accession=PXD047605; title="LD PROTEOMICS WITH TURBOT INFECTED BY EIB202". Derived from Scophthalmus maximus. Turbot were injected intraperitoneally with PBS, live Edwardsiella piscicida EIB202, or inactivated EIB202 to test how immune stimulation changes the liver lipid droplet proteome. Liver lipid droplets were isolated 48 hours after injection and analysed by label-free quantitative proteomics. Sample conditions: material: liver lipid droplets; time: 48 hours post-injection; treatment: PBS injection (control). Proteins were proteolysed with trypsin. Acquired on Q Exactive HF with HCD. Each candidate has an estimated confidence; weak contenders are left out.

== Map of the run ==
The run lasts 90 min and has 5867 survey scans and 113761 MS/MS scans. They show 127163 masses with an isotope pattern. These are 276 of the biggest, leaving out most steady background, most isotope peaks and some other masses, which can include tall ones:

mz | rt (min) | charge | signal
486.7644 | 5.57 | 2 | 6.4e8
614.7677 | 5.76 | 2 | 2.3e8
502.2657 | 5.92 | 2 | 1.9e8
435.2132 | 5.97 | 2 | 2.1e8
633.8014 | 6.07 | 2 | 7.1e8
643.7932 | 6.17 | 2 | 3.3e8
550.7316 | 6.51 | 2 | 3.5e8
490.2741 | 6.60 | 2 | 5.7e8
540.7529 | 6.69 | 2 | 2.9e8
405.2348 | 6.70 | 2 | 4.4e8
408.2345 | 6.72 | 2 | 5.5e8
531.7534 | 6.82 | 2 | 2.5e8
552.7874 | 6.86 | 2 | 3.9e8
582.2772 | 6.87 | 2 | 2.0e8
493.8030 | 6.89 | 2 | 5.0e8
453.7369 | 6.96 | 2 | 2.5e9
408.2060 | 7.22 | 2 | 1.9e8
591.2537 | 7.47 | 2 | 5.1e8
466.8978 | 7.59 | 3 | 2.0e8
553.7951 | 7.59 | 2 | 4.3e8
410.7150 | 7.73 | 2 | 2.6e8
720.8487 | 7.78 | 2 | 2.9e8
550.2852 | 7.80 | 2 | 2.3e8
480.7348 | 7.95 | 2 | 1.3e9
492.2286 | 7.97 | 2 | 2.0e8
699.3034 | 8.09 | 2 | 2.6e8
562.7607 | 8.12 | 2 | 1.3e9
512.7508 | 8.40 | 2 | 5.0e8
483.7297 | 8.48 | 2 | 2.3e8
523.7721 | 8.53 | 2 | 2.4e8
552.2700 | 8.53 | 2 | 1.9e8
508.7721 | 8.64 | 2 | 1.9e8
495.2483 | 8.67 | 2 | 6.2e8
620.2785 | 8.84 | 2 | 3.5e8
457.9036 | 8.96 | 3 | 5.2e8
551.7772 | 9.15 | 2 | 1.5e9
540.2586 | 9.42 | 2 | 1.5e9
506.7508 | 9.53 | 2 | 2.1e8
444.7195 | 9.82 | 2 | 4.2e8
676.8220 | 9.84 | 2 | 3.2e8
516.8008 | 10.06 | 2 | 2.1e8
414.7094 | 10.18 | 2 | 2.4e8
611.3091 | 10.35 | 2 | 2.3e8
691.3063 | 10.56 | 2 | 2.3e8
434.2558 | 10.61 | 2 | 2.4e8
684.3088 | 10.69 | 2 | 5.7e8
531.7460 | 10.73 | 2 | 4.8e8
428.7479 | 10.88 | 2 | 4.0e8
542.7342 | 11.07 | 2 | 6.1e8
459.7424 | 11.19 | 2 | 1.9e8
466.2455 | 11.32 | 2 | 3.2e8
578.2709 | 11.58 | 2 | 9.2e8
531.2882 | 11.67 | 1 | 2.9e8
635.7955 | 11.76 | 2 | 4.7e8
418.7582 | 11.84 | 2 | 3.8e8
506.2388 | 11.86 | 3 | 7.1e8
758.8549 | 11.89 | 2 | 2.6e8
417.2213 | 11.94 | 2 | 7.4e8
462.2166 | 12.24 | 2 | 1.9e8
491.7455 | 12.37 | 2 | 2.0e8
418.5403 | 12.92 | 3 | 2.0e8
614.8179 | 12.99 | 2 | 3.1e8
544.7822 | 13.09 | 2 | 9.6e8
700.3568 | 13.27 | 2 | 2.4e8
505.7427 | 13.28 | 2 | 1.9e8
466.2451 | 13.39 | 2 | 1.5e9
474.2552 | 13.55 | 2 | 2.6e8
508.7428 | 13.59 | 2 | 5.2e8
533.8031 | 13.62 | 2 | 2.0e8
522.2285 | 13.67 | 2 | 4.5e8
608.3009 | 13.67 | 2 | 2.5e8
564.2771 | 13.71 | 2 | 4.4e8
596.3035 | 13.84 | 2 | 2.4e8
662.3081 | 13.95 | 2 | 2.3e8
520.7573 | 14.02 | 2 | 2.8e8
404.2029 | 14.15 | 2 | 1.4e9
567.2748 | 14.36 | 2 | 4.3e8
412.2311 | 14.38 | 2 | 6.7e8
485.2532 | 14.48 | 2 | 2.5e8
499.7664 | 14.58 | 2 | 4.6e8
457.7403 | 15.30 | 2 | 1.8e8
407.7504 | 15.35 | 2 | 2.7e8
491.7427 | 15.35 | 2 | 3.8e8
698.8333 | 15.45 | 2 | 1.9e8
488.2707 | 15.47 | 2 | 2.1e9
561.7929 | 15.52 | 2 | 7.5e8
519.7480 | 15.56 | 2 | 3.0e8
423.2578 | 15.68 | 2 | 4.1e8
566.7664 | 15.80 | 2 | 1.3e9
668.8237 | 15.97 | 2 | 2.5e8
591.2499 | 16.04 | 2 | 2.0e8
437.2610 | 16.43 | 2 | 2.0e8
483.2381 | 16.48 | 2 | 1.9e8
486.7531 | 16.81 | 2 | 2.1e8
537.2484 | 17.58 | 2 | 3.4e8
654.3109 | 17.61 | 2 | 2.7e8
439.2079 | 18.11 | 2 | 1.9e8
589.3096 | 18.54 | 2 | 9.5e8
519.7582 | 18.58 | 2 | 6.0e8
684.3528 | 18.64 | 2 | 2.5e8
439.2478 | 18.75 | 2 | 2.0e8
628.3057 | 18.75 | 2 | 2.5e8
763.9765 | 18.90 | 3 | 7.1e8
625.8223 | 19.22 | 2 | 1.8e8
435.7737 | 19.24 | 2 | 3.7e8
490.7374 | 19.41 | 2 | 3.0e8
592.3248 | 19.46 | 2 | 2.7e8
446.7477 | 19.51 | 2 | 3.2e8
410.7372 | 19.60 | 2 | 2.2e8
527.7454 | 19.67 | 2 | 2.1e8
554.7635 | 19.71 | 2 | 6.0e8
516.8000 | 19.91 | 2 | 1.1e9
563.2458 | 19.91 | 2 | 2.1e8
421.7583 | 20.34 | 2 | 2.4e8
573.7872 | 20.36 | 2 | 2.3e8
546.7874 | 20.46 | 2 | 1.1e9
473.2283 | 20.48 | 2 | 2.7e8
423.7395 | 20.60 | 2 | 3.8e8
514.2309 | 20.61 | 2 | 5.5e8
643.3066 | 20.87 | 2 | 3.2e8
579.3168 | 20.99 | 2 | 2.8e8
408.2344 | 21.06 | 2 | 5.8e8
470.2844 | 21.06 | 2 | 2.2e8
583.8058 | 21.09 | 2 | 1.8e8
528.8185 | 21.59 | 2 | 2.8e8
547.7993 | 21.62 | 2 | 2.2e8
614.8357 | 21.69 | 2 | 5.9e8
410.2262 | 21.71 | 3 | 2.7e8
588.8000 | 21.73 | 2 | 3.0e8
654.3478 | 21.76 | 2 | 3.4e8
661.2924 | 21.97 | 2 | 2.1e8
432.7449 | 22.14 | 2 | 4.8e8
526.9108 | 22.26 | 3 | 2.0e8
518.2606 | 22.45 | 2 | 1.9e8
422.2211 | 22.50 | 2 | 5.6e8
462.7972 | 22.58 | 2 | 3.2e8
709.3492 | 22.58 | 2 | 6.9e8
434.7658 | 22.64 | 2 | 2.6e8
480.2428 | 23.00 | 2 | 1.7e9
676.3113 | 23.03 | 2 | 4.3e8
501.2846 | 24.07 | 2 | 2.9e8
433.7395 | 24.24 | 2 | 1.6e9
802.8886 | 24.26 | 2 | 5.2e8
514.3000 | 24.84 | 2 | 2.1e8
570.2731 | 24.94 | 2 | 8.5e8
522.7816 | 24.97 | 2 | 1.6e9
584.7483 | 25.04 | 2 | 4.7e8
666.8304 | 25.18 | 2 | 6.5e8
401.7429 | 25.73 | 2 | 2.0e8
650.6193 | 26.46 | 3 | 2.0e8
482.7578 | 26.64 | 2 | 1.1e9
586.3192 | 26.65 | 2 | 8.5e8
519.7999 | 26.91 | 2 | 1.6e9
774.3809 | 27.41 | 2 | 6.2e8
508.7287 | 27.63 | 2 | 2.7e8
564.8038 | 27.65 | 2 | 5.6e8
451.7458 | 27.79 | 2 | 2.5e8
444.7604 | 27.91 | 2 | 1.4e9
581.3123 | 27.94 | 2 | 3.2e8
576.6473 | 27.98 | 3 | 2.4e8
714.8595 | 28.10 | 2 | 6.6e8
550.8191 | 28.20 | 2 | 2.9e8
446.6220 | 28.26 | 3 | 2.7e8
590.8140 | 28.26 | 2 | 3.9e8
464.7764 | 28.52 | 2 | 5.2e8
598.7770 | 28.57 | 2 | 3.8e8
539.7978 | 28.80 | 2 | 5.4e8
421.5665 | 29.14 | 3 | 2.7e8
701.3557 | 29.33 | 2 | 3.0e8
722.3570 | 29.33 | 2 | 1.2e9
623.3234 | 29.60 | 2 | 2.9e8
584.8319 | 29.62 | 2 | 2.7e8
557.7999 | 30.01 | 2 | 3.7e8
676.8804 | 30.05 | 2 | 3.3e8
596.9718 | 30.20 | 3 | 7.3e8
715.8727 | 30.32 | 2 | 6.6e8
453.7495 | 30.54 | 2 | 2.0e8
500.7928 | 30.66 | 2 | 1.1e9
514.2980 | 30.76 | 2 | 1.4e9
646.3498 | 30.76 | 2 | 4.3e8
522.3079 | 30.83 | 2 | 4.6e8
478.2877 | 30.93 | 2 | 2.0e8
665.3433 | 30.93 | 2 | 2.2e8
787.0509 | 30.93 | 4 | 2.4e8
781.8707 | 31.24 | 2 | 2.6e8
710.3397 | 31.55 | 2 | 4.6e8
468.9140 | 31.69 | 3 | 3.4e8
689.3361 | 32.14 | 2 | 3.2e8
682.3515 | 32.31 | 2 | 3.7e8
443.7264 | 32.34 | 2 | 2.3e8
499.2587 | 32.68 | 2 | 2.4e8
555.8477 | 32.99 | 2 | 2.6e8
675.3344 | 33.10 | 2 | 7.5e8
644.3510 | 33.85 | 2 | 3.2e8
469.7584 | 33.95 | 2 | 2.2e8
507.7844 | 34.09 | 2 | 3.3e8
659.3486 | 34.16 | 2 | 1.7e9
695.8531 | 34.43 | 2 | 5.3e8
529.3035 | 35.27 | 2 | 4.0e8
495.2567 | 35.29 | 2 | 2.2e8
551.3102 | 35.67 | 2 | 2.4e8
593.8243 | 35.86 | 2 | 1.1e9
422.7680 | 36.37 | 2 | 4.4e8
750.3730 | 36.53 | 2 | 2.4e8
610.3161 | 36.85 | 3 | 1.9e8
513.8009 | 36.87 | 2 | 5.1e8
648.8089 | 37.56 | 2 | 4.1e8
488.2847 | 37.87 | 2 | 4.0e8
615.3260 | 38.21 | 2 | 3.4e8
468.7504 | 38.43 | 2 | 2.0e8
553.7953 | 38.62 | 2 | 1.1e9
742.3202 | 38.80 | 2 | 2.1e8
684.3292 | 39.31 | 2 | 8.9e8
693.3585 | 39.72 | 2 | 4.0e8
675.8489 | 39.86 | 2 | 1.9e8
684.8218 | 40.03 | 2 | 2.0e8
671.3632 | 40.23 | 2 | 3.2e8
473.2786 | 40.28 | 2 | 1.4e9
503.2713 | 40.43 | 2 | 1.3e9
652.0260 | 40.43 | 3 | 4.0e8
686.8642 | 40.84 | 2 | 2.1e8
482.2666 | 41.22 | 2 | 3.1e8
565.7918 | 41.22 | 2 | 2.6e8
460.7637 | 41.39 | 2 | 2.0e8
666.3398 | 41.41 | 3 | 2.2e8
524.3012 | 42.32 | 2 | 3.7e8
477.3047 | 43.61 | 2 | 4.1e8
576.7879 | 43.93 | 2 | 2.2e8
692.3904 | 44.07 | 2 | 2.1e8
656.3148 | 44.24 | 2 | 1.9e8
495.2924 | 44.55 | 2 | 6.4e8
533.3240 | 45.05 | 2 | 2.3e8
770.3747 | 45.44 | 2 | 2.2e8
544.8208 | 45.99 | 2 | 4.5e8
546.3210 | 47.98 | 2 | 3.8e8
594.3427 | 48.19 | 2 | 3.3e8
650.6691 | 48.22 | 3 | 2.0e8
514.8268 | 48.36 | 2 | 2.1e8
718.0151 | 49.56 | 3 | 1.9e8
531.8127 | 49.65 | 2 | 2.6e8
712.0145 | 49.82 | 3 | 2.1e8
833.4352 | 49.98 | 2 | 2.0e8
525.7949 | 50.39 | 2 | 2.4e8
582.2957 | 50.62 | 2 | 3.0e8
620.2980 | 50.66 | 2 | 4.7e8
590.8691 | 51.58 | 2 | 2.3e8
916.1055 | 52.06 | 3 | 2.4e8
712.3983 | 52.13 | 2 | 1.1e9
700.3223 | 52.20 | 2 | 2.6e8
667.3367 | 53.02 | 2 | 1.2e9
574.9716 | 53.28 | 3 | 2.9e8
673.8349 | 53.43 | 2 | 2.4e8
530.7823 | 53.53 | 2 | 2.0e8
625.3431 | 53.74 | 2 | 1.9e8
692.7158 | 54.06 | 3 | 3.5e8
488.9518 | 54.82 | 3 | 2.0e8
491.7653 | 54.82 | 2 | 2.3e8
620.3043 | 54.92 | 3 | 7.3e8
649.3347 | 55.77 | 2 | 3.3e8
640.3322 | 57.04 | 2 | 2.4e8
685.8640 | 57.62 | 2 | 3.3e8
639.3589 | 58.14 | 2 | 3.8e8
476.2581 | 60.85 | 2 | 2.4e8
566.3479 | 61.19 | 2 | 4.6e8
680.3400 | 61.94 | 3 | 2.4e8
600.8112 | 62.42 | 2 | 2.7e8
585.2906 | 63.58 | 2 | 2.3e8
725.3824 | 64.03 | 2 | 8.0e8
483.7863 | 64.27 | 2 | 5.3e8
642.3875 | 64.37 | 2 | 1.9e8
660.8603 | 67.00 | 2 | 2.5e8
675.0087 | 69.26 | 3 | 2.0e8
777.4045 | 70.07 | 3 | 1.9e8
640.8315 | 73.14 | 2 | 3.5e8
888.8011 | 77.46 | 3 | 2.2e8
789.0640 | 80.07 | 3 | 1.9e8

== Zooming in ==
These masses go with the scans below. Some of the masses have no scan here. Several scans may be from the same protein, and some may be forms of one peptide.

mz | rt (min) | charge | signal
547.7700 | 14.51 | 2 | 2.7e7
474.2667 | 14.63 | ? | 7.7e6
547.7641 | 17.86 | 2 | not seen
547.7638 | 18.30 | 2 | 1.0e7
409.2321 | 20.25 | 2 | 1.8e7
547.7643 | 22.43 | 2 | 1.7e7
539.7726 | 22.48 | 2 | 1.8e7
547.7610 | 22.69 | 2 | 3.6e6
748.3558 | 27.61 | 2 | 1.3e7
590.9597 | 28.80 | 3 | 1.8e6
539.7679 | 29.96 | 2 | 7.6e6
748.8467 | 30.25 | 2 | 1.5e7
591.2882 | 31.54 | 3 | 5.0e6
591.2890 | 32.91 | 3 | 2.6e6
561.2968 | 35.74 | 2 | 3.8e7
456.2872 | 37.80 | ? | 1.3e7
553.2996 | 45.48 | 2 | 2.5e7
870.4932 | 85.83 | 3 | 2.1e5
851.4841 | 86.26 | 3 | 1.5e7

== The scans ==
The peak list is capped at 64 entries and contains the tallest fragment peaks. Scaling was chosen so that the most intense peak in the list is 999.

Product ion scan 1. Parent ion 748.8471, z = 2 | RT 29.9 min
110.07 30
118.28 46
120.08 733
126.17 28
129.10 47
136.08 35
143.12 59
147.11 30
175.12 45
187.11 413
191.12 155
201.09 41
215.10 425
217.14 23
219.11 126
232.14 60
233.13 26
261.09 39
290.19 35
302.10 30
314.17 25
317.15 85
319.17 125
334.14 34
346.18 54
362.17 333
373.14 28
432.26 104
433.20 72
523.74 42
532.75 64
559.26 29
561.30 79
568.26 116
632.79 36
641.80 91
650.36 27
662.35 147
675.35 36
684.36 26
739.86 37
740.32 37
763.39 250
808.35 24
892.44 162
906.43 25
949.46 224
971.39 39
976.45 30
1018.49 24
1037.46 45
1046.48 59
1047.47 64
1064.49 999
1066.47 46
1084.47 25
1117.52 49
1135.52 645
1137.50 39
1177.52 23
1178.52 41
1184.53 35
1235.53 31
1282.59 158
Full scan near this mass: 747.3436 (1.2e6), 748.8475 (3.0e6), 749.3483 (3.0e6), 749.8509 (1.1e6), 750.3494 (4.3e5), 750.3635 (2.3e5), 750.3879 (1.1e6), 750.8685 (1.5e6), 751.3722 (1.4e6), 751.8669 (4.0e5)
Assignment: DVFAN[+0.9840]GETTELSGR
Match probability: 99%
Source protein: Dehydrogenase/reductase (SDR family) member 1 (dhrs1, A0A8D3DKA7)
Explained peaks:
120.08,immonium F
175.12,y1
187.11,a2
191.12,internal FA-CO
215.10,b2
219.11,internal FA
232.14,y2
302.10,internal N[+0.9840]GE
319.17,y3
334.14,internal FAN[+0.9840]
362.17,b3
373.14,internal AN[+0.9840]GE
432.26,y4
433.20,b4
523.74,y10-H2O²⁺
532.75,y10²⁺
559.26,y11-H2O²⁺
561.30,y5
568.26,y11²⁺
632.79,y12-H2O²⁺
641.80,y12²⁺
662.35,y6
763.39,y7
892.44,y8
949.46,y9
1046.48,y10-H2O
1047.47,y10-NH3
1064.49,y10
1117.52,y11-H2O
1135.52,y11
1178.52,b11
1282.59,y12

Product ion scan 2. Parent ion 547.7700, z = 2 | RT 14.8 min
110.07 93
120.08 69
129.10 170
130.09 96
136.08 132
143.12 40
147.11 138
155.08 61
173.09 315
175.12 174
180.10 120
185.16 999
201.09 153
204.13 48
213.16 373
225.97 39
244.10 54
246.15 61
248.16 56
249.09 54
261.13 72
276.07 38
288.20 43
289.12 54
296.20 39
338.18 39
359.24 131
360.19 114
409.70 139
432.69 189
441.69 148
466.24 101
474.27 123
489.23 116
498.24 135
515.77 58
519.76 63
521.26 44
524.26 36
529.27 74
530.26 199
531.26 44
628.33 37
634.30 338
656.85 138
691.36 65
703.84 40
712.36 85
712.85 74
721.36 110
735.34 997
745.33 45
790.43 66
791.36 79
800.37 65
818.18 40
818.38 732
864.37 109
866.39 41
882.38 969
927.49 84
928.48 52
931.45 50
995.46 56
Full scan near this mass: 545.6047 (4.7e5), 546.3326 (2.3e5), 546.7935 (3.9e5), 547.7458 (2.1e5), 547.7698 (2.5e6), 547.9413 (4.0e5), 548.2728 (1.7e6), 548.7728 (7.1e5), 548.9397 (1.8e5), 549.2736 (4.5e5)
Assignment: VIM[+15.9949]TC[+57.0215]DLAR
Match probability: 99%
Source protein: Dehydrogenase/reductase (SDR family) member 1 (dhrs1, A0A8D3DKA7)
Explained peaks:
175.12,y1
185.16,a2
213.16,b2
246.15,y2
249.09,internal M[+15.9949]T
261.13,internal IM[+15.9949]
276.07,internal C[+57.0215]D
296.20,b3-CH4SO
359.24,y3
360.19,b3
409.70,y7-CH4SO²⁺
432.69,y7-H2O²⁺
441.69,y7²⁺
466.24,y8-CH4SO²⁺
474.27,y4
489.23,y8-H2O²⁺
498.24,y8²⁺
515.77,precursor-CH4SO²⁺
634.30,y5
735.34,y6
818.38,y7-CH4SO
864.37,y7-H2O
882.38,y7
995.46,y8

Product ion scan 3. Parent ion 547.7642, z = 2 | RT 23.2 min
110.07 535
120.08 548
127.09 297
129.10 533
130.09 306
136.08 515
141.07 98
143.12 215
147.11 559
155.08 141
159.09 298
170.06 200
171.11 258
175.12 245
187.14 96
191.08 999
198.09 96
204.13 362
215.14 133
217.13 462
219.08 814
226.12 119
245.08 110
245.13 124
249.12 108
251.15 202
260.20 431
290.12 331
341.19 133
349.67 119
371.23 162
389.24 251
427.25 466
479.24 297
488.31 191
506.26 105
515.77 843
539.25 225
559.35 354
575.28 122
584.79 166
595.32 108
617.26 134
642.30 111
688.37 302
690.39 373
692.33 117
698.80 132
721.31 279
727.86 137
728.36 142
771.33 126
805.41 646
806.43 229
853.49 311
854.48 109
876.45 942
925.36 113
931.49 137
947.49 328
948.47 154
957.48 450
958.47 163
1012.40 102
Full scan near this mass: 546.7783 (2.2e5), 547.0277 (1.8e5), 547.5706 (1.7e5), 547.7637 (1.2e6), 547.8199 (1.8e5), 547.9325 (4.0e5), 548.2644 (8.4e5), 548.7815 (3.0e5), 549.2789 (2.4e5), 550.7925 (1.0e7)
Assignment: M[+15.9949]AADMAVELK
Match probability: 99%
Source protein: Dehydrogenase/reductase (SDR family) member 1 (dhrs1, A0A8D3DKA7)
Explained peaks:
129.10,y1-H2O
130.09,y1-NH3
147.11,y1
155.08,b2-CH4SO
191.08,a2
219.08,b2
226.12,b3-CH4SO
260.20,y2
290.12,b3
371.23,y3-H2O
389.24,y3
488.31,y4
515.77,precursor-CH4SO²⁺
539.25,precursor-NH3²⁺
559.35,y5
771.33,b8-CH4SO
805.41,y7
876.45,y8
947.49,y9

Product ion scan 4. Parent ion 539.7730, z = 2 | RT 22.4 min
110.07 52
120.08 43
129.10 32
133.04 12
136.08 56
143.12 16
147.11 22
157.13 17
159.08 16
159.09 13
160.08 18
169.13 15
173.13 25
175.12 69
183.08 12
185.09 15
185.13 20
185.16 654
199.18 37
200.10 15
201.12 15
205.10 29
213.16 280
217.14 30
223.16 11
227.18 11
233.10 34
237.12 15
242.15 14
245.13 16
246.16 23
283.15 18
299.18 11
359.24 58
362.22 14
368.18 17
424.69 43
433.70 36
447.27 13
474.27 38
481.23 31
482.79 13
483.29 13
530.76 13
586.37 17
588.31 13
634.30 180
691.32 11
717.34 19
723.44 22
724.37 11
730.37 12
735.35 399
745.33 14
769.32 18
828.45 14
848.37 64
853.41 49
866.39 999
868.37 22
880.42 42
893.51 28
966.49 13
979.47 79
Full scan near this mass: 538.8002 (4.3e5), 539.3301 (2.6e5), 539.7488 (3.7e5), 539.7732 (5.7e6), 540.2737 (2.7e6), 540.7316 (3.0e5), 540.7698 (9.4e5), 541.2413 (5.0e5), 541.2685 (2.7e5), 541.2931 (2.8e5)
Relative to scan 2, this peptide measures about 15.99 Da lighter. Shared peaks include that scan's b2, y1, y2, y3, y4, y5 and y6. Shifted by that mass, divided by the ion's charge: scan 2's y7 to 866.39, y7²⁺ to 433.70, y8 to 979.47.
Assignment: VIMTC[+57.0215]DLAR
Match probability: 99%
Source protein: Dehydrogenase/reductase (SDR family) member 1 (dhrs1, A0A8D3DKA7)
Explained peaks:
133.04,immonium C(cam)
157.13,internal LA-CO
175.12,y1
185.13,internal LA
185.16,a2
205.10,internal MT-CO
213.16,b2
217.14,internal IM-CO
233.10,internal MT
245.13,internal IM
246.16,y2
359.24,y3
368.18,y6²⁺
424.69,y7-H2O²⁺
433.70,y7²⁺
474.27,y4
481.23,y8-H2O²⁺
634.30,y5
735.35,y6
848.37,y7-H2O
866.39,y7
979.47,y8

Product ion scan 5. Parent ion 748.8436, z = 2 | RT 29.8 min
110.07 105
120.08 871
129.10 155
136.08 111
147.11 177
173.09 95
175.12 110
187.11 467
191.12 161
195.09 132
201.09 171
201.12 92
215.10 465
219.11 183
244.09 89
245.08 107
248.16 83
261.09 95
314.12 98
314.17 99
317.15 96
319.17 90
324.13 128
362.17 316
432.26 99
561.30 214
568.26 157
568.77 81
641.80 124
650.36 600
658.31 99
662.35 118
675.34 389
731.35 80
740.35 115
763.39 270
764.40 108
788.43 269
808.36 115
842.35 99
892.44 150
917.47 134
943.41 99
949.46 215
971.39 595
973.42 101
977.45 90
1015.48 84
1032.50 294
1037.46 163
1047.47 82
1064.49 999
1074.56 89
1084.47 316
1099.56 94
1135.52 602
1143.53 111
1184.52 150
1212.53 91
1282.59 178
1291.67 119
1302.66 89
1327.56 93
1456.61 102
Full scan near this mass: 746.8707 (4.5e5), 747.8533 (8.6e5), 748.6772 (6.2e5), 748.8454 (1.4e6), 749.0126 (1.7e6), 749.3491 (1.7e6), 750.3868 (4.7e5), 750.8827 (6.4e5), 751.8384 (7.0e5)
The same precursor as scan 1 and at about the same time. Recurring here: scan 1's y7, y8, y9, y10, y11, y11²⁺, y12 and y12²⁺.
Assignment: DVFAN[+0.9840]GETTELSGR
Match probability: 99%
Source protein: Dehydrogenase/reductase (SDR family) member 1 (dhrs1, A0A8D3DKA7)
Explained peaks:
120.08,immonium F
175.12,y1
187.11,a2
191.12,internal FA-CO
201.12,internal LS
215.10,b2
219.11,internal FA
244.09,internal AN[+0.9840]G
319.17,y3
362.17,b3
432.26,y4
561.30,y5
568.26,y11²⁺
641.80,y12²⁺
662.35,y6
763.39,y7
892.44,y8
949.46,y9
1047.47,y10-NH3
1064.49,y10
1135.52,y11
1282.59,y12

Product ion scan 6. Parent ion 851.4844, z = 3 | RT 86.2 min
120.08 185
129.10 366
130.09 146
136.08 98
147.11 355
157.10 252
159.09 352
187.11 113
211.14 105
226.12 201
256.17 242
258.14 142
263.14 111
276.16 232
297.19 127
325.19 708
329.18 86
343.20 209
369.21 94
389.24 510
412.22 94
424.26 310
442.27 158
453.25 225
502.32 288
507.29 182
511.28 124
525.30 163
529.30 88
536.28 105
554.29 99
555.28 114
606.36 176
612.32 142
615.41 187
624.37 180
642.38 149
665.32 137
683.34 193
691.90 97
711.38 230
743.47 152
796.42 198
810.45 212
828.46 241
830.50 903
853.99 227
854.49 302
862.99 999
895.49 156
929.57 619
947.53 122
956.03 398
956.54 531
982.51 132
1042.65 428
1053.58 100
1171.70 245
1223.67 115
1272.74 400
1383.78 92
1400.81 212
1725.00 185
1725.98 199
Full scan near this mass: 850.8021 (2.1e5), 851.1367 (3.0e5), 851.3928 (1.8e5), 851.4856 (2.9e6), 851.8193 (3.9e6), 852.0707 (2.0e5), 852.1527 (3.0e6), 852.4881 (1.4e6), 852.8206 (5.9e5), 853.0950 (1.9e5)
Assignment: GVVSVSLWPGAVQTELVSQLILEK
Match probability: 99%
Source protein: Dehydrogenase/reductase (SDR family) member 1 (dhrs1, A0A8D3DKA7)
Explained peaks:
129.10,a2
130.09,y1-NH3
147.11,y1
157.10,b2
159.09,immonium W
187.11,internal VS
226.12,internal PGA
256.17,b3
258.14,y2-H2O
276.16,y2
325.19,b4-H2O
329.18,internal VQT
343.20,b4
389.24,y3
424.26,b5-H2O
442.27,b5
453.25,internal PGAVQ
502.32,y4
529.30,b6
554.29,internal PGAVQT
615.41,y5
624.37,b7-H2O
642.38,b7
691.90,y12-H2O²⁺
743.47,y6
810.45,b8-H2O
828.46,b8
830.50,y7
853.99,y16-H2O²⁺
854.49,y16-NH3²⁺
862.99,y16²⁺
929.57,y8
956.03,y17²⁺
956.54,y17²⁺ M+1
1042.65,y9
1053.58,b11
1171.70,y10
1272.74,y11
1383.78,y12-NH3
1400.81,y12
1725.00,y16

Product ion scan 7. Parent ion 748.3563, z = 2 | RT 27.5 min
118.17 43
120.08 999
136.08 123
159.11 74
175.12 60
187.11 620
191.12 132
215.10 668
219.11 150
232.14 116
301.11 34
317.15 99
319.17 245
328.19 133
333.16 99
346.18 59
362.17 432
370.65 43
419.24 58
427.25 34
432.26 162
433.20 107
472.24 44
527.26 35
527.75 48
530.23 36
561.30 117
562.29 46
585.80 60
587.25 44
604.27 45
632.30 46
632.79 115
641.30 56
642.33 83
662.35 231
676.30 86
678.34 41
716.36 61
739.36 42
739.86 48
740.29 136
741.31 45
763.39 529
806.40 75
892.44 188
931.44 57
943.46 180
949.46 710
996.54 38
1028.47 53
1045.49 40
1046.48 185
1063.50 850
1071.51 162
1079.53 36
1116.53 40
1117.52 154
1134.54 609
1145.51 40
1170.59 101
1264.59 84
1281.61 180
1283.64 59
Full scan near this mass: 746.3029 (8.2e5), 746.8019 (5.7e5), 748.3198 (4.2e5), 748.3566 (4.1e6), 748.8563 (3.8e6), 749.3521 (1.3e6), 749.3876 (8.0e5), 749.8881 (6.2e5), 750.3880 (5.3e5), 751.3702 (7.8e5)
Relative to scan 5, the neutral mass is about 0.97 Da lighter. The peaks in common include scan 5's y1, y3, y4, y5, y6, y7, y8 and y9. Shifted by that mass, divided by the ion's charge: that scan's y10 to 1063.50, y11 to 1134.54, y12 to 1281.61, y12²⁺ to 641.30.
Assignment: DVFANGETTELSGR
Match probability: 99%
Source protein: Dehydrogenase/reductase (SDR family) member 1 (dhrs1, A0A8D3DKA7)
Explained peaks:
120.08,immonium F
175.12,y1
187.11,a2
191.12,internal FA-CO
215.10,b2
219.11,internal FA
232.14,y2
301.11,internal NGE
319.17,y3
333.16,internal FAN
362.17,b3
432.26,y4
433.20,b4
530.23,b5-NH3
561.30,y5
587.25,b6-NH3
604.27,b6
632.30,y12-H2O²⁺
632.79,y12-NH3²⁺
641.30,y12²⁺
662.35,y6
763.39,y7
892.44,y8
931.44,y9-H2O
949.46,y9
1045.49,y10-H2O
1046.48,y10-NH3
1063.50,y10
1116.53,y11-H2O
1117.52,y11-NH3
1134.54,y11
1281.61,y12

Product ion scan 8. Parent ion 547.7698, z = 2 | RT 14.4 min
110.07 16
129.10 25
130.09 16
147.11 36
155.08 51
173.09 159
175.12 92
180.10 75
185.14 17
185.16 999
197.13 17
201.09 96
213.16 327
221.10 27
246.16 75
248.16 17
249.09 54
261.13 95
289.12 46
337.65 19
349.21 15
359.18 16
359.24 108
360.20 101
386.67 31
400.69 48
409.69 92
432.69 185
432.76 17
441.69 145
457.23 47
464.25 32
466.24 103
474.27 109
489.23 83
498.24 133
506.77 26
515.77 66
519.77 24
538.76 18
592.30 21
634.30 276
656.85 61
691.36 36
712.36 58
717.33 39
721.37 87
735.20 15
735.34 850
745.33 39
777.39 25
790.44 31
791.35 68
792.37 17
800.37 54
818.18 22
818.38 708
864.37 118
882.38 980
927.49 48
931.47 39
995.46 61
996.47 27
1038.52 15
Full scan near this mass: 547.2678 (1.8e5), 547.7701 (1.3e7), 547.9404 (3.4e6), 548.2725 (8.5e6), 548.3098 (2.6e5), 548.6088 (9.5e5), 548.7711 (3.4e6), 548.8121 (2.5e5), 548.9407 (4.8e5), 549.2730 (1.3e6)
The same precursor as scan 2 and at about the same time. Shared peaks include that scan's y3, y4, y5, y6, y7, y7²⁺, y8 and y8²⁺.
Assignment: VIM[+15.9949]TC[+57.0215]DLAR
Match probability: 99%
Source protein: Dehydrogenase/reductase (SDR family) member 1 (dhrs1, A0A8D3DKA7)
Explained peaks:
175.12,y1
185.16,a2
213.16,b2
221.10,internal M[+15.9949]T-CO
246.16,y2
249.09,internal M[+15.9949]T
261.13,internal IM[+15.9949]
359.24,y3
360.20,b3
409.69,y7-CH4SO²⁺
432.69,y7-H2O²⁺
441.69,y7²⁺
466.24,y8-CH4SO²⁺
474.27,y4
489.23,y8-H2O²⁺
498.24,y8²⁺
515.77,precursor-CH4SO²⁺
538.76,precursor-H2O²⁺
634.30,y5
717.33,y6-H2O
735.34,y6
818.38,y7-CH4SO
864.37,y7-H2O
882.38,y7
931.47,y8-CH4SO
995.46,y8
Further peaks fit a co-eluting peptide: AEEGSLQHVVNETTK/3 at m/z 547.94, with y1 147.11, b2 201.09, y2 248.16, y3 349.21, y5 592.30, y7 790.44, y8 927.49

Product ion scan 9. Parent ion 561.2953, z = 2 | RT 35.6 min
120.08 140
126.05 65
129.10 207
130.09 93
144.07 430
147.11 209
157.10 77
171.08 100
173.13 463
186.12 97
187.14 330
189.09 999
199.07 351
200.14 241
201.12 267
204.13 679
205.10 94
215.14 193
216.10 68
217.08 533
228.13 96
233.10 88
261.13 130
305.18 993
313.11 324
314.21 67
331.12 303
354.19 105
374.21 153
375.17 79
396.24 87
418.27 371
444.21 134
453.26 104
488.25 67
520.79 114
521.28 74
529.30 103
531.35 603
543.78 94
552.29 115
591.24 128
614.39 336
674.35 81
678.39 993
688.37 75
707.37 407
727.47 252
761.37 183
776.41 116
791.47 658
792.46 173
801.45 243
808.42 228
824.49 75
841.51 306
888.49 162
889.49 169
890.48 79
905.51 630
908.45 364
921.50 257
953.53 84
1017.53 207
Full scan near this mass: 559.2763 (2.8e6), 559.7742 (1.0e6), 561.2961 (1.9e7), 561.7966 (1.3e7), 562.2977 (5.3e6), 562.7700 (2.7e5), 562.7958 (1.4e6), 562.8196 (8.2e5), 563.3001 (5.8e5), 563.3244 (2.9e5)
Assignment: DTNLM[+15.9949]LLTGK
Match probability: 99%
Source protein: Dehydrogenase/reductase (SDR family) member 1 (dhrs1, A0A8D3DKA7)
Explained peaks:
129.10,y1-H2O
130.09,y1-NH3
147.11,y1
186.12,y2-H2O
187.14,internal LT-CO
189.09,a2
199.07,b2-H2O
200.14,internal NL-CO
204.13,y2
215.14,internal LT
216.10,internal TN
217.08,b2
228.13,internal NL
261.13,internal LM[+15.9949]
305.18,y3
313.11,b3-H2O
331.12,b3
374.21,internal LM[+15.9949]L
375.17,internal NLM[+15.9949]
396.24,y7²⁺
418.27,y4
444.21,b4
453.26,y8²⁺
488.25,internal NLM[+15.9949]L
529.30,precursor-CH4SO²⁺
531.35,y5
552.29,precursor-H2O²⁺
591.24,b5
614.39,y6-CH4SO
678.39,y6
727.47,y7-CH4SO
791.47,y7
841.51,y8-CH4SO
888.49,y8-NH3
889.49,y8-NH3 M+1
905.51,y8
Further peaks fit a co-eluting peptide: SILTPSFSAAK/2 at m/z 561.31, with b2 201.12, b3 314.21, y7 707.37, y8 808.42, y9 921.50

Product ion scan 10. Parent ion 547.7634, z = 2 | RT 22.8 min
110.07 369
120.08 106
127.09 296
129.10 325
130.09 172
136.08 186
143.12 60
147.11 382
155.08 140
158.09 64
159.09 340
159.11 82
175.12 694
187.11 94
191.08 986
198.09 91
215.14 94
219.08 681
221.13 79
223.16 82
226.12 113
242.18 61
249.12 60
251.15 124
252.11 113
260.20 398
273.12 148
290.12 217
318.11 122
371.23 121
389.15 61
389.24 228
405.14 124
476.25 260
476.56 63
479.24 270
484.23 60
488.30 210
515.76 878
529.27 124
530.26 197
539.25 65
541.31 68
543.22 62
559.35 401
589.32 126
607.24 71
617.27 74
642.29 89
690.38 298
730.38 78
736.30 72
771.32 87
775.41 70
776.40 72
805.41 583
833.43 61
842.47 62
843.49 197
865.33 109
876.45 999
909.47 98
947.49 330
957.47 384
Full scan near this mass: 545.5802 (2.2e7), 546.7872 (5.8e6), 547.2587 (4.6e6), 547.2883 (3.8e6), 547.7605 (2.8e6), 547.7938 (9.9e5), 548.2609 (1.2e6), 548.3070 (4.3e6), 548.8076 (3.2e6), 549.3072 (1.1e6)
The same precursor as scan 3 and at about the same time. Shared peaks include scan 3's y1, y2, y3, y4, y5, y7, y8 and y9.
Assignment: M[+15.9949]AADMAVELK
Match probability: 99%
Source protein: Dehydrogenase/reductase (SDR family) member 1 (dhrs1, A0A8D3DKA7)
Explained peaks:
129.10,y1-H2O
130.09,y1-NH3
147.11,y1
155.08,b2-CH4SO
191.08,a2
219.08,b2
226.12,b3-CH4SO
242.18,y2-H2O
260.20,y2
290.12,b3
318.11,internal ADM
371.23,y3-H2O
389.15,internal AADM
389.24,y3
405.14,b4
488.30,y4
515.76,precursor-CH4SO²⁺
539.25,precursor-NH3²⁺
543.22,b6-CH4SO
559.35,y5
642.29,b7-CH4SO
690.38,y6
805.41,y7
876.45,y8
947.49,y9

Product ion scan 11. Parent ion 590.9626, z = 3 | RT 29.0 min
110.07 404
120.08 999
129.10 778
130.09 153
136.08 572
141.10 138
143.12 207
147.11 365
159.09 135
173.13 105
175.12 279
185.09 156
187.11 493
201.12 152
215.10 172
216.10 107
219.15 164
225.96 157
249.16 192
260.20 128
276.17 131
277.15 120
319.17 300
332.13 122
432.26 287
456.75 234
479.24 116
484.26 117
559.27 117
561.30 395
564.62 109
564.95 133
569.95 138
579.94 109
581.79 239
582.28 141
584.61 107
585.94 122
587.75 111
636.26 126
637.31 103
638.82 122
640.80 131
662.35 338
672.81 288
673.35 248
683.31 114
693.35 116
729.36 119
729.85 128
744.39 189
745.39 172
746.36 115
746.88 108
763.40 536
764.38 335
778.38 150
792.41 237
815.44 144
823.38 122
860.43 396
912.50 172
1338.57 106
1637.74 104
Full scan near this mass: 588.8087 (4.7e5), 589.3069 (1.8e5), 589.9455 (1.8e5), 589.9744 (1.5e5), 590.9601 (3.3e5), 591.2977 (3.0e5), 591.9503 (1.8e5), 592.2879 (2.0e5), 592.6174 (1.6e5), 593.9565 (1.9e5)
Compared with scan 7, this peptide measures about 275.17 Da heavier. The peaks in common include that scan's y1, y3, y4, y5, y6 and y7.
Assignment: FKDVFANGETTELSGR
Match probability: 90%
Source protein: Dehydrogenase/reductase (SDR family) member 1 (dhrs1, A0A8D3DKA7)
Explained peaks:
120.08,immonium F
175.12,y1
276.17,b2
319.17,y3
432.26,y4
559.27,y11-NH3²⁺
561.30,y5
662.35,y6
745.39,y7-H2O
746.36,y7-NH3
763.40,y7

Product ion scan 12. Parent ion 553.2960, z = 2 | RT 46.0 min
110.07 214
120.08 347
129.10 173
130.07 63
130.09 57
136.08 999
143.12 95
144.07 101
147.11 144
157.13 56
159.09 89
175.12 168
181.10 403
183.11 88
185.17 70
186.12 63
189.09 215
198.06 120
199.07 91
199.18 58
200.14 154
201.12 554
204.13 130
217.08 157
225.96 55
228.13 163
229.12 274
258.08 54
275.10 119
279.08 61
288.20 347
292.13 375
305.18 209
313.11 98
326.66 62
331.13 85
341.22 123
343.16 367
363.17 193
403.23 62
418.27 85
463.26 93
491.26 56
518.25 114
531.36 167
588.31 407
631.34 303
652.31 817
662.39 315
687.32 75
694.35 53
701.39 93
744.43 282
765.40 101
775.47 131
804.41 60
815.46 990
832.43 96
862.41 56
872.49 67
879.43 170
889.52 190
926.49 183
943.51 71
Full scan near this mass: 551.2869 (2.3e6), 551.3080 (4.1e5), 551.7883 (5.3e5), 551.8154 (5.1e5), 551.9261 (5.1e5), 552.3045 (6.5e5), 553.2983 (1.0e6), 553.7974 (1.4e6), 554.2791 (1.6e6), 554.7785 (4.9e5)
Against scan 9, this peptide measures about 16.00 Da lighter. The peaks in common include that scan's b2, b3, y1, y2, y3, y4 and y5. Shifted by that mass: scan 9's y6 to 662.39, y7 to 775.47, y8 to 889.52.
Assignment: DTNLMLLTGK
Match probability: 90%
Source protein: Dehydrogenase/reductase (SDR family) member 1 (dhrs1, A0A8D3DKA7)
Explained peaks:
129.10,y1-H2O
130.09,y1-NH3
147.11,y1
186.12,y2-H2O
189.09,a2
199.07,b2-H2O
204.13,y2
217.08,b2
305.18,y3
313.11,b3-H2O
331.13,b3
418.27,y4
531.36,y5
662.39,y6
775.47,y7
872.49,y8-NH3
889.52,y8
Further peaks fit a co-eluting peptide: YQAILDDLR/2 at m/z 553.80, with y1 175.12, y2 288.20, b2 292.13, b3 363.17, y3 403.23, y4 518.25, y5 631.34, y6 744.43, y7 815.46

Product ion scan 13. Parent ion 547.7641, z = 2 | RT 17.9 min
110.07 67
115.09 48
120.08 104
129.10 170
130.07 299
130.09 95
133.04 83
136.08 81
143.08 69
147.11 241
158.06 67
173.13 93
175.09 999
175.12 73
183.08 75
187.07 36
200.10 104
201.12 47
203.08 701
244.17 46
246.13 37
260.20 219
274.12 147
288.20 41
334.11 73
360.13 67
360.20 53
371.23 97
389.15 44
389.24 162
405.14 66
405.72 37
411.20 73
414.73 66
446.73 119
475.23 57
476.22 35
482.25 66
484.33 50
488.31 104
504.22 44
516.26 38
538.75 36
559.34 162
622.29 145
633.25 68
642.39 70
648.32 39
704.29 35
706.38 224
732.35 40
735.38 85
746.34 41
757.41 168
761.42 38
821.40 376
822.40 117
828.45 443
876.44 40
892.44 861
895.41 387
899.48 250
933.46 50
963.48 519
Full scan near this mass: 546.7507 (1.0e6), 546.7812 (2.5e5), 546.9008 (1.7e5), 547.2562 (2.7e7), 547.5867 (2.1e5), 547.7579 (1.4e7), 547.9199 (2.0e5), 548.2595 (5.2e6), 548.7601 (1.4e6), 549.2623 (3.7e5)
The same precursor as scan 3, but 5 min earlier. A modification may sit on another residue here, which would move the fragments between the two sites. The peaks in common include that scan's y1, y2, y3, y4 and y5.
Assignment: MAADM[+15.9949]AVELK
Match probability: 99%
Source protein: Dehydrogenase/reductase (SDR family) member 1 (dhrs1, A0A8D3DKA7)
Explained peaks:
115.09,internal AA-CO
129.10,y1-H2O
130.09,y1-NH3
143.08,internal AA
147.11,y1
175.09,a2
187.07,internal AD
203.08,b2
246.13,a3
260.20,y2
274.12,b3
334.11,internal ADM[+15.9949]
371.23,y3-H2O
389.15,b4
389.24,y3
411.20,y7²⁺
414.73,y8-CH4SO²⁺
446.73,y8²⁺
482.25,y9²⁺
488.31,y4
538.75,precursor-H2O²⁺
559.34,y5
642.39,y6-CH4SO
706.38,y6
757.41,y7-CH4SO
821.40,y7
828.45,y8-CH4SO
892.44,y8
899.48,y9-CH4SO
963.48,y9
Further peaks fit a co-eluting peptide: AQC[+57.0215]LFDANR/2 at m/z 547.76, with y1 175.12, b2 200.10, b3 360.13, y3 360.20, y4 475.23, y5 622.29, y6 735.38, y7 895.41

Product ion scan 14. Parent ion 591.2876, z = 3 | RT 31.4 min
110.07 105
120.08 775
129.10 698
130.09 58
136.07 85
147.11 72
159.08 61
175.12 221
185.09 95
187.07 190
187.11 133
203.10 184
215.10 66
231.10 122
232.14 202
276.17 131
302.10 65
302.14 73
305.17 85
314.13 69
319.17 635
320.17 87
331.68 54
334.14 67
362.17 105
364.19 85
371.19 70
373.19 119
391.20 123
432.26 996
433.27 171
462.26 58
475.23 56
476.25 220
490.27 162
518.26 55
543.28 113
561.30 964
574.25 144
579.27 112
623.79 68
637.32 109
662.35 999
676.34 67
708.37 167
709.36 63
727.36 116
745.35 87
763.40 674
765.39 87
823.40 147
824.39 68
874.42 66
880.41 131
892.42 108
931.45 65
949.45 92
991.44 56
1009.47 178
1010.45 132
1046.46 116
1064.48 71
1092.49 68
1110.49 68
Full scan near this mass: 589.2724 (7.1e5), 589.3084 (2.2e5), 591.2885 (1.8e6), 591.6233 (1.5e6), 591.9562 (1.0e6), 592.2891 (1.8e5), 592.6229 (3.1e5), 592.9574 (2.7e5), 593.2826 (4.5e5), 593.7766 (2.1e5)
Compared with scan 11, this peptide measures about 0.98 Da heavier. The peaks in common include scan 11's b2, y1, y3, y4, y5, y6 and y7.
Assignment: FKDVFAN[+0.9840]GETTELSGR
Match probability: 98%
Source protein: Dehydrogenase/reductase (SDR family) member 1 (dhrs1, A0A8D3DKA7)
Explained peaks:
120.08,immonium F
159.08,internal AN[+0.9840]-CO
175.12,y1
185.09,internal TT-H2O
187.07,internal AN[+0.9840]
187.11,internal DV-CO
203.10,internal TT
215.10,internal DV
231.10,internal ET
232.14,y2
276.17,b2
302.10,internal N[+0.9840]GE
302.14,y3-NH3
319.17,y3
331.68,y6²⁺
334.14,internal FAN[+0.9840]
373.19,b3-H2O
391.20,b3
432.26,y4
475.23,y9²⁺
490.27,b4
543.28,y5-H2O
561.30,y5
637.32,b5
662.35,y6
708.37,b6
763.40,y7
823.40,b7
874.42,y8-H2O
880.41,b8
931.45,y9-H2O
949.45,y9
991.44,b9-H2O
1009.47,b9
1046.46,y10-H2O
1064.48,y10
1092.49,b10-H2O
1110.49,b10

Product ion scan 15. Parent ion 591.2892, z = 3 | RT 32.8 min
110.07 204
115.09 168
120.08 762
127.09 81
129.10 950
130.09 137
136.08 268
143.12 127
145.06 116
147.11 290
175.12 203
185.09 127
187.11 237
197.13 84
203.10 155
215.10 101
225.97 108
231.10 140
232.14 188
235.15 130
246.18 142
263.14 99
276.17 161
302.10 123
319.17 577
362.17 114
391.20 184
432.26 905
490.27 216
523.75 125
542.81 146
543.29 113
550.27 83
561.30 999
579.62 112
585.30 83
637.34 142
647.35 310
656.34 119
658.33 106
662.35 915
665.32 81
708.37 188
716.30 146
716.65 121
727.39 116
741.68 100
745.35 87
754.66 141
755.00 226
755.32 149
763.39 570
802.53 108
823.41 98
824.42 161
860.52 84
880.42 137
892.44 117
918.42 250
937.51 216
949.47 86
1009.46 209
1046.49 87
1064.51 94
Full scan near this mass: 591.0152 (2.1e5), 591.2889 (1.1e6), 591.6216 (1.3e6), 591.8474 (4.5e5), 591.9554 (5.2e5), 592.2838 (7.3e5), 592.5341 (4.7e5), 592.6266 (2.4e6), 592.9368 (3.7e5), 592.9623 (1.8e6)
The same precursor as scan 14. The peaks in common include scan 14's b9, y1, y2, y3, y4, y5, y6 and y7.
Assignment: FKDVFAN[+0.9840]GETTELSGR
Match probability: 98%
Source protein: Dehydrogenase/reductase (SDR family) member 1 (dhrs1, A0A8D3DKA7)
Explained peaks:
120.08,immonium F
145.06,internal SG
175.12,y1
185.09,internal TT-H2O
187.11,internal DV-CO
203.10,internal TT
215.10,internal DV
231.10,internal ET
232.14,y2
276.17,b2
302.10,internal N[+0.9840]GE
319.17,y3
391.20,b3
432.26,y4
490.27,b4
523.75,y10-H2O²⁺
543.29,y5-H2O
561.30,y5
637.34,b5
662.35,y6
708.37,b6
763.39,y7
823.41,b7
880.42,b8
892.44,y8
1009.46,b9

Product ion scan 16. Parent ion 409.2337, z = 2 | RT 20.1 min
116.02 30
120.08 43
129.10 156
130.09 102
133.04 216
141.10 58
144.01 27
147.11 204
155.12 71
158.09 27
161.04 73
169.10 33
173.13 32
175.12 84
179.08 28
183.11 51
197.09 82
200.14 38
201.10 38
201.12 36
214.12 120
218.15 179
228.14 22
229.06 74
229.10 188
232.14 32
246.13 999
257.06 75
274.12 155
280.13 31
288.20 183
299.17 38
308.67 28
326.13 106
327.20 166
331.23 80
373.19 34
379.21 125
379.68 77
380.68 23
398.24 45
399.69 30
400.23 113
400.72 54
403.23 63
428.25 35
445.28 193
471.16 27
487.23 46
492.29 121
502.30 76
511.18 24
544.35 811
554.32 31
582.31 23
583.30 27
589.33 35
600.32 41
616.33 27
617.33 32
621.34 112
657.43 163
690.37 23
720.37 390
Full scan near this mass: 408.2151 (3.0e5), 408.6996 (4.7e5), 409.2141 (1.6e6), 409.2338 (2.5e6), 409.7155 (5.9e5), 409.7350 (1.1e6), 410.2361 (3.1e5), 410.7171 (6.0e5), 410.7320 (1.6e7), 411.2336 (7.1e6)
Assignment: C[+57.0215]IVNLAK
Match probability: 99%
Source protein: Dehydrogenase/reductase (SDR family) member 1 (dhrs1, A0A8D3DKA7)
Explained peaks:
129.10,y1-H2O
130.09,y1-NH3
133.04,a1
147.11,y1
200.14,y2-H2O
201.12,y2-NH3
214.12,internal VN
218.15,y2
246.13,a2
274.12,b2
299.17,internal NLA
327.20,internal IVN
331.23,y3
373.19,b3
398.24,internal VNLA
400.23,precursor-H2O²⁺
400.72,precursor-NH3²⁺
428.25,y4-NH3
445.28,y4
487.23,b4
544.35,y5
582.31,b5-H2O
583.30,b5-NH3
600.32,b5
657.43,y6

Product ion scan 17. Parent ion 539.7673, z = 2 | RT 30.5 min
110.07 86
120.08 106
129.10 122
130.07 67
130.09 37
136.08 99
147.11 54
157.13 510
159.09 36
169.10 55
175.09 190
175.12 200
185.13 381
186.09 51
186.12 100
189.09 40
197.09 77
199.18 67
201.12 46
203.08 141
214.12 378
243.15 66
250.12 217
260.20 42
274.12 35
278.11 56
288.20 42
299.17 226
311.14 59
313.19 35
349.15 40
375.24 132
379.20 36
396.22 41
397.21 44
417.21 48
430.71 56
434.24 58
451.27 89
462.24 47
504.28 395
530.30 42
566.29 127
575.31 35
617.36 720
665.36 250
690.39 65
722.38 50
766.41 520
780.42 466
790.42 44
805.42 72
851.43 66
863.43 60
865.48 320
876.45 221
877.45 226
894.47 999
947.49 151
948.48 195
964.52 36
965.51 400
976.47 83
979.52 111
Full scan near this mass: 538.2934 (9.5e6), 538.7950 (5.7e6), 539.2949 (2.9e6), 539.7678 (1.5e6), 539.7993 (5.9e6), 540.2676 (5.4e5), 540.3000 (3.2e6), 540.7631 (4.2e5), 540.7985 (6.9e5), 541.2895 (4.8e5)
Relative to scan 10, the neutral mass is about 15.99 Da lighter. Recurring here: that scan's y1, y2, y6, y7, y8 and y9. Moved by the same mass: that scan's b2 to 203.08, b3 to 274.12.
Assignment: MAADMAVELK
Match probability: 90%
Source protein: Dehydrogenase/reductase (SDR family) member 1 (dhrs1, A0A8D3DKA7)
Explained peaks:
129.10,y1-H2O
130.09,y1-NH3
147.11,y1
175.09,a2
203.08,b2
260.20,y2
274.12,b3
690.39,y6
805.42,y7
876.45,y8
877.45,y8 M+1
947.49,y9
Further peaks fit a co-eluting peptide: LANYLETVR/2 at m/z 539.80, with y1 175.12, b2 185.13, b3 299.17, y3 375.24, b4 462.24, y4 504.28, y5 617.36, y6 780.42, y7 894.47, y8 965.51

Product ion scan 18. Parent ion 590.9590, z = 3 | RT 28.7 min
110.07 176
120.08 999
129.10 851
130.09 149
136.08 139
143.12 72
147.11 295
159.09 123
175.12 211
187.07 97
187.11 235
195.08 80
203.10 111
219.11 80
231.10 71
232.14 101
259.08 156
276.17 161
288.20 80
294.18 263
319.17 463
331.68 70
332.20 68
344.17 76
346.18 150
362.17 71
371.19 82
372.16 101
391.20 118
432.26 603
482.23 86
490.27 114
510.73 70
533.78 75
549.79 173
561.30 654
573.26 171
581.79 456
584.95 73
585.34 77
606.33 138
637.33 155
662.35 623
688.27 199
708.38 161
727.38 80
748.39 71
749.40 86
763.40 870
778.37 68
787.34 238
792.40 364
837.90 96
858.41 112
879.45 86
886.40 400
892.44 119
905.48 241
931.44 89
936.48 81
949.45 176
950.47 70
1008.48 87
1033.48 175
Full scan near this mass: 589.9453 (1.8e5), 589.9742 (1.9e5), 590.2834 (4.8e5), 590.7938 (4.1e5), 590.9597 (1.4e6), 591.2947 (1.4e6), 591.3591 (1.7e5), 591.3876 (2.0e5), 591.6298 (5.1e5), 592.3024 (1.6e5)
The same precursor as scan 11 and at about the same time. Recurring here: scan 11's b2, y1, y3, y4, y5, y6 and y7.
Assignment: FKDVFANGETTELSGR
Match probability: 99%
Source protein: Dehydrogenase/reductase (SDR family) member 1 (dhrs1, A0A8D3DKA7)
Explained peaks:
120.08,immonium F
175.12,y1
187.07,internal GE
203.10,internal TT
219.11,internal FA
231.10,internal ET
232.14,y2
276.17,b2
319.17,y3
331.68,y6²⁺
362.17,internal DVF
391.20,b3
432.26,y4
490.27,b4
561.30,y5
584.95,precursor-H2O³⁺
637.33,b5
662.35,y6
708.38,b6
763.40,y7
892.44,y8
949.45,y9
1008.48,b9

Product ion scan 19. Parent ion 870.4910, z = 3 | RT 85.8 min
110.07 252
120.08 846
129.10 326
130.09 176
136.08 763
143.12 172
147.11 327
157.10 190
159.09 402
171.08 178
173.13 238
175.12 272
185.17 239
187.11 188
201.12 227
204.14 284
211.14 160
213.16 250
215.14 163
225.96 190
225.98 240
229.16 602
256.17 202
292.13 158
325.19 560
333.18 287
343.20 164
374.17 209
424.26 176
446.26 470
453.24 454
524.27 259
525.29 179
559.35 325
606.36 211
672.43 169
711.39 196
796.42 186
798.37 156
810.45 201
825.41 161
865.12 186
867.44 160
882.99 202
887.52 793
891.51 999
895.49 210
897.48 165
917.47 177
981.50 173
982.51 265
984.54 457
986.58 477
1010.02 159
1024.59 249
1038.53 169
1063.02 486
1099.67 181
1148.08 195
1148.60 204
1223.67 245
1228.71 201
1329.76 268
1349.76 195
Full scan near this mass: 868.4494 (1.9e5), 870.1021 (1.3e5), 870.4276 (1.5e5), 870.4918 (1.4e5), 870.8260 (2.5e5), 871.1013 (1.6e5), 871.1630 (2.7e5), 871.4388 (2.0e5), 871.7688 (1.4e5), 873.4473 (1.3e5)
Compared with scan 6, this peptide measures about 57.02 Da heavier. The peaks in common include scan 6's b2, b3, b4 and y1. Shifted by that mass: that scan's y2 to 333.18, y3 to 446.26, y4 to 559.35, y5 to 672.43, y7 to 887.52.
Assignment: GVVSVSLWPGAVQTELVSQLILE[+57.0215]K
Match probability: 70%
Source protein: Dehydrogenase/reductase (SDR family) member 1 (dhrs1, A0A8D3DKA7), if the peptide is right
Explained peaks:
129.10,a2
130.09,y1-NH3
147.11,y1
157.10,b2
159.09,immonium W
173.13,internal SL-CO
185.17,internal LV-CO
187.11,internal VS
201.12,internal SL
213.16,internal LV
256.17,b3
325.19,b4-H2O
333.18,y2
343.20,b4
424.26,b5-H2O
446.26,y3
559.35,y4
672.43,y5
810.45,b8-H2O
882.99,y16-NH3²⁺
887.52,y7
891.51,y16²⁺
984.54,y17²⁺
986.58,y8
1099.67,y9
1228.71,y10
1329.76,y11

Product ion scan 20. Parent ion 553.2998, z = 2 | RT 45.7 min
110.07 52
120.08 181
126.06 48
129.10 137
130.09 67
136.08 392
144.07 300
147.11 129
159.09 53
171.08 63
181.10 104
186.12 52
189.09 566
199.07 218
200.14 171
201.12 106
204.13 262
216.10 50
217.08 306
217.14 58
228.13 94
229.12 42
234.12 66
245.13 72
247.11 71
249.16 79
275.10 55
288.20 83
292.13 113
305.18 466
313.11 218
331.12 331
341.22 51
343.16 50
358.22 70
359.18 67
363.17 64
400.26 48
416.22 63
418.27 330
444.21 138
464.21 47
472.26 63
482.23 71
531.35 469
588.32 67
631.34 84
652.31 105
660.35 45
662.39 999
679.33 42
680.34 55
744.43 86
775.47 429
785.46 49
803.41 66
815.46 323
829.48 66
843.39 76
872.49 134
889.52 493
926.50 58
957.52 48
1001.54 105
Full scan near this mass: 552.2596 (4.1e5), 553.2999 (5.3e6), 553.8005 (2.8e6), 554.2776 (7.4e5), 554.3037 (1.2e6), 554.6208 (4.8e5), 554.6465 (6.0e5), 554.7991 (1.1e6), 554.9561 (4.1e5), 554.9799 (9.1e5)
Same precursor as scan 12 and at about the same time. Recurring here: scan 12's y1, y2, y3, y4, y5, y6, y7 and y8.
Assignment: DTNLMLLTGK
Match probability: 99%
Source protein: Dehydrogenase/reductase (SDR family) member 1 (dhrs1, A0A8D3DKA7)
Explained peaks:
129.10,y1-H2O
130.09,y1-NH3
147.11,y1
186.12,y2-H2O
189.09,a2
199.07,b2-H2O
200.14,internal NL-CO
204.13,y2
216.10,internal TN
217.08,b2
217.14,internal LM-CO
228.13,internal NL
245.13,internal LM
305.18,y3
313.11,b3-H2O
331.12,b3
358.22,internal LML
359.18,internal NLM
400.26,y4-H2O
418.27,y4
444.21,b4
472.26,internal NLML
531.35,y5
662.39,y6
775.47,y7
872.49,y8-NH3
889.52,y8
Further peaks fit a co-eluting peptide: YQAILDDLR/2 at m/z 553.80, with y2 288.20, b2 292.13, b3 363.17, y5 631.34, y6 744.43, y7 815.46

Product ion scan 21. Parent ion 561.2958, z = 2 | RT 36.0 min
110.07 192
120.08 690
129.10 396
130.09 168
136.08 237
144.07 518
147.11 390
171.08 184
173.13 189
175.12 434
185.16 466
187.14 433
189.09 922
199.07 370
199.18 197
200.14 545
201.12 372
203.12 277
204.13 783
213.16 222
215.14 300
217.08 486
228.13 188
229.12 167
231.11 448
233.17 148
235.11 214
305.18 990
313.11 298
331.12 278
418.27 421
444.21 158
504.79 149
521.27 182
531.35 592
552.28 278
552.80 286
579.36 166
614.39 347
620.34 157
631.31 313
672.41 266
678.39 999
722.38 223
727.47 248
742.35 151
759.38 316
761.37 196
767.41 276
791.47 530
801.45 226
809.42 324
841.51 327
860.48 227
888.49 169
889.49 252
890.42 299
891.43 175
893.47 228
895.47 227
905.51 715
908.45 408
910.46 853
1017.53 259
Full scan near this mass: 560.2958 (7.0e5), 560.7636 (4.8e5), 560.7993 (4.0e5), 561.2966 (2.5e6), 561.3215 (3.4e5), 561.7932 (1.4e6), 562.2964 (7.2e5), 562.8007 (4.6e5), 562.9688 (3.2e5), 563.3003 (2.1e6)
The same precursor as scan 9 and at about the same time. The peaks in common include scan 9's y1, y2, y3, y4, y5, y6, y7 and y8.
Assignment: DTNLM[+15.9949]LLTGK
Match probability: 99%
Source protein: Dehydrogenase/reductase (SDR family) member 1 (dhrs1, A0A8D3DKA7)
Explained peaks:
129.10,y1-H2O
130.09,y1-NH3
147.11,y1
189.09,a2
199.07,b2-H2O
204.13,y2
217.08,b2
305.18,y3
313.11,b3-H2O
331.12,b3
418.27,y4
444.21,b4
531.35,y5
614.39,y6-CH4SO
678.39,y6
727.47,y7-CH4SO
791.47,y7
841.51,y8-CH4SO
888.49,y8-NH3
905.51,y8

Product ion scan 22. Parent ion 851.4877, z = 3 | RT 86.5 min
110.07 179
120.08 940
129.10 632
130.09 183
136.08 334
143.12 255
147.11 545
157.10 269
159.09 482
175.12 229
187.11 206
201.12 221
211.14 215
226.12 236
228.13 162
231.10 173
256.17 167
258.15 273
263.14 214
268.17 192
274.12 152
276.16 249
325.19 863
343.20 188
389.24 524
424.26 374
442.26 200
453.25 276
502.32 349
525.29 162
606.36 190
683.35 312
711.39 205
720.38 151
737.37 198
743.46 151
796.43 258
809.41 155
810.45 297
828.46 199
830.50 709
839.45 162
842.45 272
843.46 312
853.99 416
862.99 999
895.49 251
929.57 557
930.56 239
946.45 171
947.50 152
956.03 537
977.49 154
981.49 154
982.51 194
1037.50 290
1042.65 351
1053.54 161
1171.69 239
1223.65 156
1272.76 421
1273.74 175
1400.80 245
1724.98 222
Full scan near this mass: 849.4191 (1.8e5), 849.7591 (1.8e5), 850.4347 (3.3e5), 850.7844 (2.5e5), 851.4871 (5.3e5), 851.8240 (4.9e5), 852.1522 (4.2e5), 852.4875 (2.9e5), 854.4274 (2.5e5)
The same precursor as scan 6 and at about the same time. Shared peaks include that scan's y7, y8, y9, y10, y12, y16, y16²⁺ and y17²⁺.
Assignment: GVVSVSLWPGAVQTELVSQLILEK
Match probability: 90%
Source protein: Dehydrogenase/reductase (SDR family) member 1 (dhrs1, A0A8D3DKA7)
Explained peaks:
129.10,a2
130.09,y1-NH3
147.11,y1
157.10,b2
159.09,immonium W
187.11,internal VS
201.12,internal SL
226.12,internal PGA
228.13,internal VQ
231.10,internal TE
256.17,b3
258.15,y2-H2O
276.16,y2
325.19,b4-H2O
343.20,b4
389.24,y3
424.26,b5-H2O
442.26,b5
453.25,internal PGAVQ
502.32,y4
743.46,y6
810.45,b8-H2O
828.46,b8
830.50,y7
853.99,y16-H2O²⁺
862.99,y16²⁺
929.57,y8
956.03,y17²⁺
1042.65,y9
1171.69,y10
1400.80,y12
1724.98,y16

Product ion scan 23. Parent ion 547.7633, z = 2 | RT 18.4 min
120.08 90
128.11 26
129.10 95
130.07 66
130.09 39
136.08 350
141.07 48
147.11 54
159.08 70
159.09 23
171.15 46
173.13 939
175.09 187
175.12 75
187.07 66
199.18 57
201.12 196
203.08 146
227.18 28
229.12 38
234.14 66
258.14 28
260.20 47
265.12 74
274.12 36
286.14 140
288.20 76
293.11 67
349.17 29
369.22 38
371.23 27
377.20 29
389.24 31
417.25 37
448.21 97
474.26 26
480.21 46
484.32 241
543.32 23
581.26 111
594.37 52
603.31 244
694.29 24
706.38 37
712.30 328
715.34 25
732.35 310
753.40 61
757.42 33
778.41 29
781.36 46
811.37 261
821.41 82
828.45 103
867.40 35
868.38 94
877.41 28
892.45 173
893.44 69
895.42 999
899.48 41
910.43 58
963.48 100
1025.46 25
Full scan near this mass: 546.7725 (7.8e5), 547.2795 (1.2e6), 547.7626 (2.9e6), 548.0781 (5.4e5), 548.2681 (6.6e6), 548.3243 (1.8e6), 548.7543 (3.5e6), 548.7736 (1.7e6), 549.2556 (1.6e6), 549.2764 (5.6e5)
The same precursor as scan 10, but 4 min earlier. A modification may sit on another residue here, which would move the fragments between the two sites. Shared peaks include scan 10's y1, y2 and y3.
Assignment: MAADM[+15.9949]AVELK
Match probability: 90%
Source protein: Dehydrogenase/reductase (SDR family) member 1 (dhrs1, A0A8D3DKA7)
Explained peaks:
129.10,y1-H2O
130.09,y1-NH3
147.11,y1
175.09,a2
203.08,b2
260.20,y2
274.12,b3
371.23,y3-H2O
389.24,y3
706.38,y6
821.41,y7
828.45,y8-CH4SO
892.45,y8
899.48,y9-CH4SO
963.48,y9

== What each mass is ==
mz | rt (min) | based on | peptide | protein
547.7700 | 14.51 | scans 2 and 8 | VIM[+15.9949]TC[+57.0215]DLAR | dhrs1
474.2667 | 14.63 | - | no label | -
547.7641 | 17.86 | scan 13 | MAADM[+15.9949]AVELK | dhrs1
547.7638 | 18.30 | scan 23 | MAADM[+15.9949]AVELK | dhrs1
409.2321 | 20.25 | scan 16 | C[+57.0215]IVNLAK | dhrs1
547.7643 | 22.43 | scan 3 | M[+15.9949]AADMAVELK | dhrs1
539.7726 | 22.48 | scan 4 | VIMTC[+57.0215]DLAR | dhrs1
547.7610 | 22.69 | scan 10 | M[+15.9949]AADMAVELK | dhrs1
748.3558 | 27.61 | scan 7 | DVFANGETTELSGR | dhrs1
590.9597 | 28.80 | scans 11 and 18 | FKDVFANGETTELSGR | dhrs1
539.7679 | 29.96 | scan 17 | MAADMAVELK | dhrs1
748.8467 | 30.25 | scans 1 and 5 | DVFAN[+0.9840]GETTELSGR | dhrs1
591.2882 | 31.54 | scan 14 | FKDVFAN[+0.9840]GETTELSGR | dhrs1
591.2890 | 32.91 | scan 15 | FKDVFAN[+0.9840]GETTELSGR | dhrs1
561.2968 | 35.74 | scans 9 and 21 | DTNLM[+15.9949]LLTGK | dhrs1
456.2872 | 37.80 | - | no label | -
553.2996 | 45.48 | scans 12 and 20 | DTNLMLLTGK | dhrs1
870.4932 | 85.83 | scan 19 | GVVSVSLWPGAVQTELVSQLILE[+57.0215]K (uncertain) | dhrs1, if the peptide is right
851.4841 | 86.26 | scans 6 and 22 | GVVSVSLWPGAVQTELVSQLILEK | dhrs1

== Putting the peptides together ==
- Scans 1, 2, 3, 4, 5, 6, 7, 8, 9, 10, 11, 12, 13, 14, 15, 16, 17, 18, 20, 21, 22 and 23: 7 peptides of Dehydrogenase/reductase (SDR family) member 1 (dhrs1, A0A8D3DKA7). These scans cover residues 181-190, 193-216 and 226-267 of its 320 residues. Scan 19 may belong here too.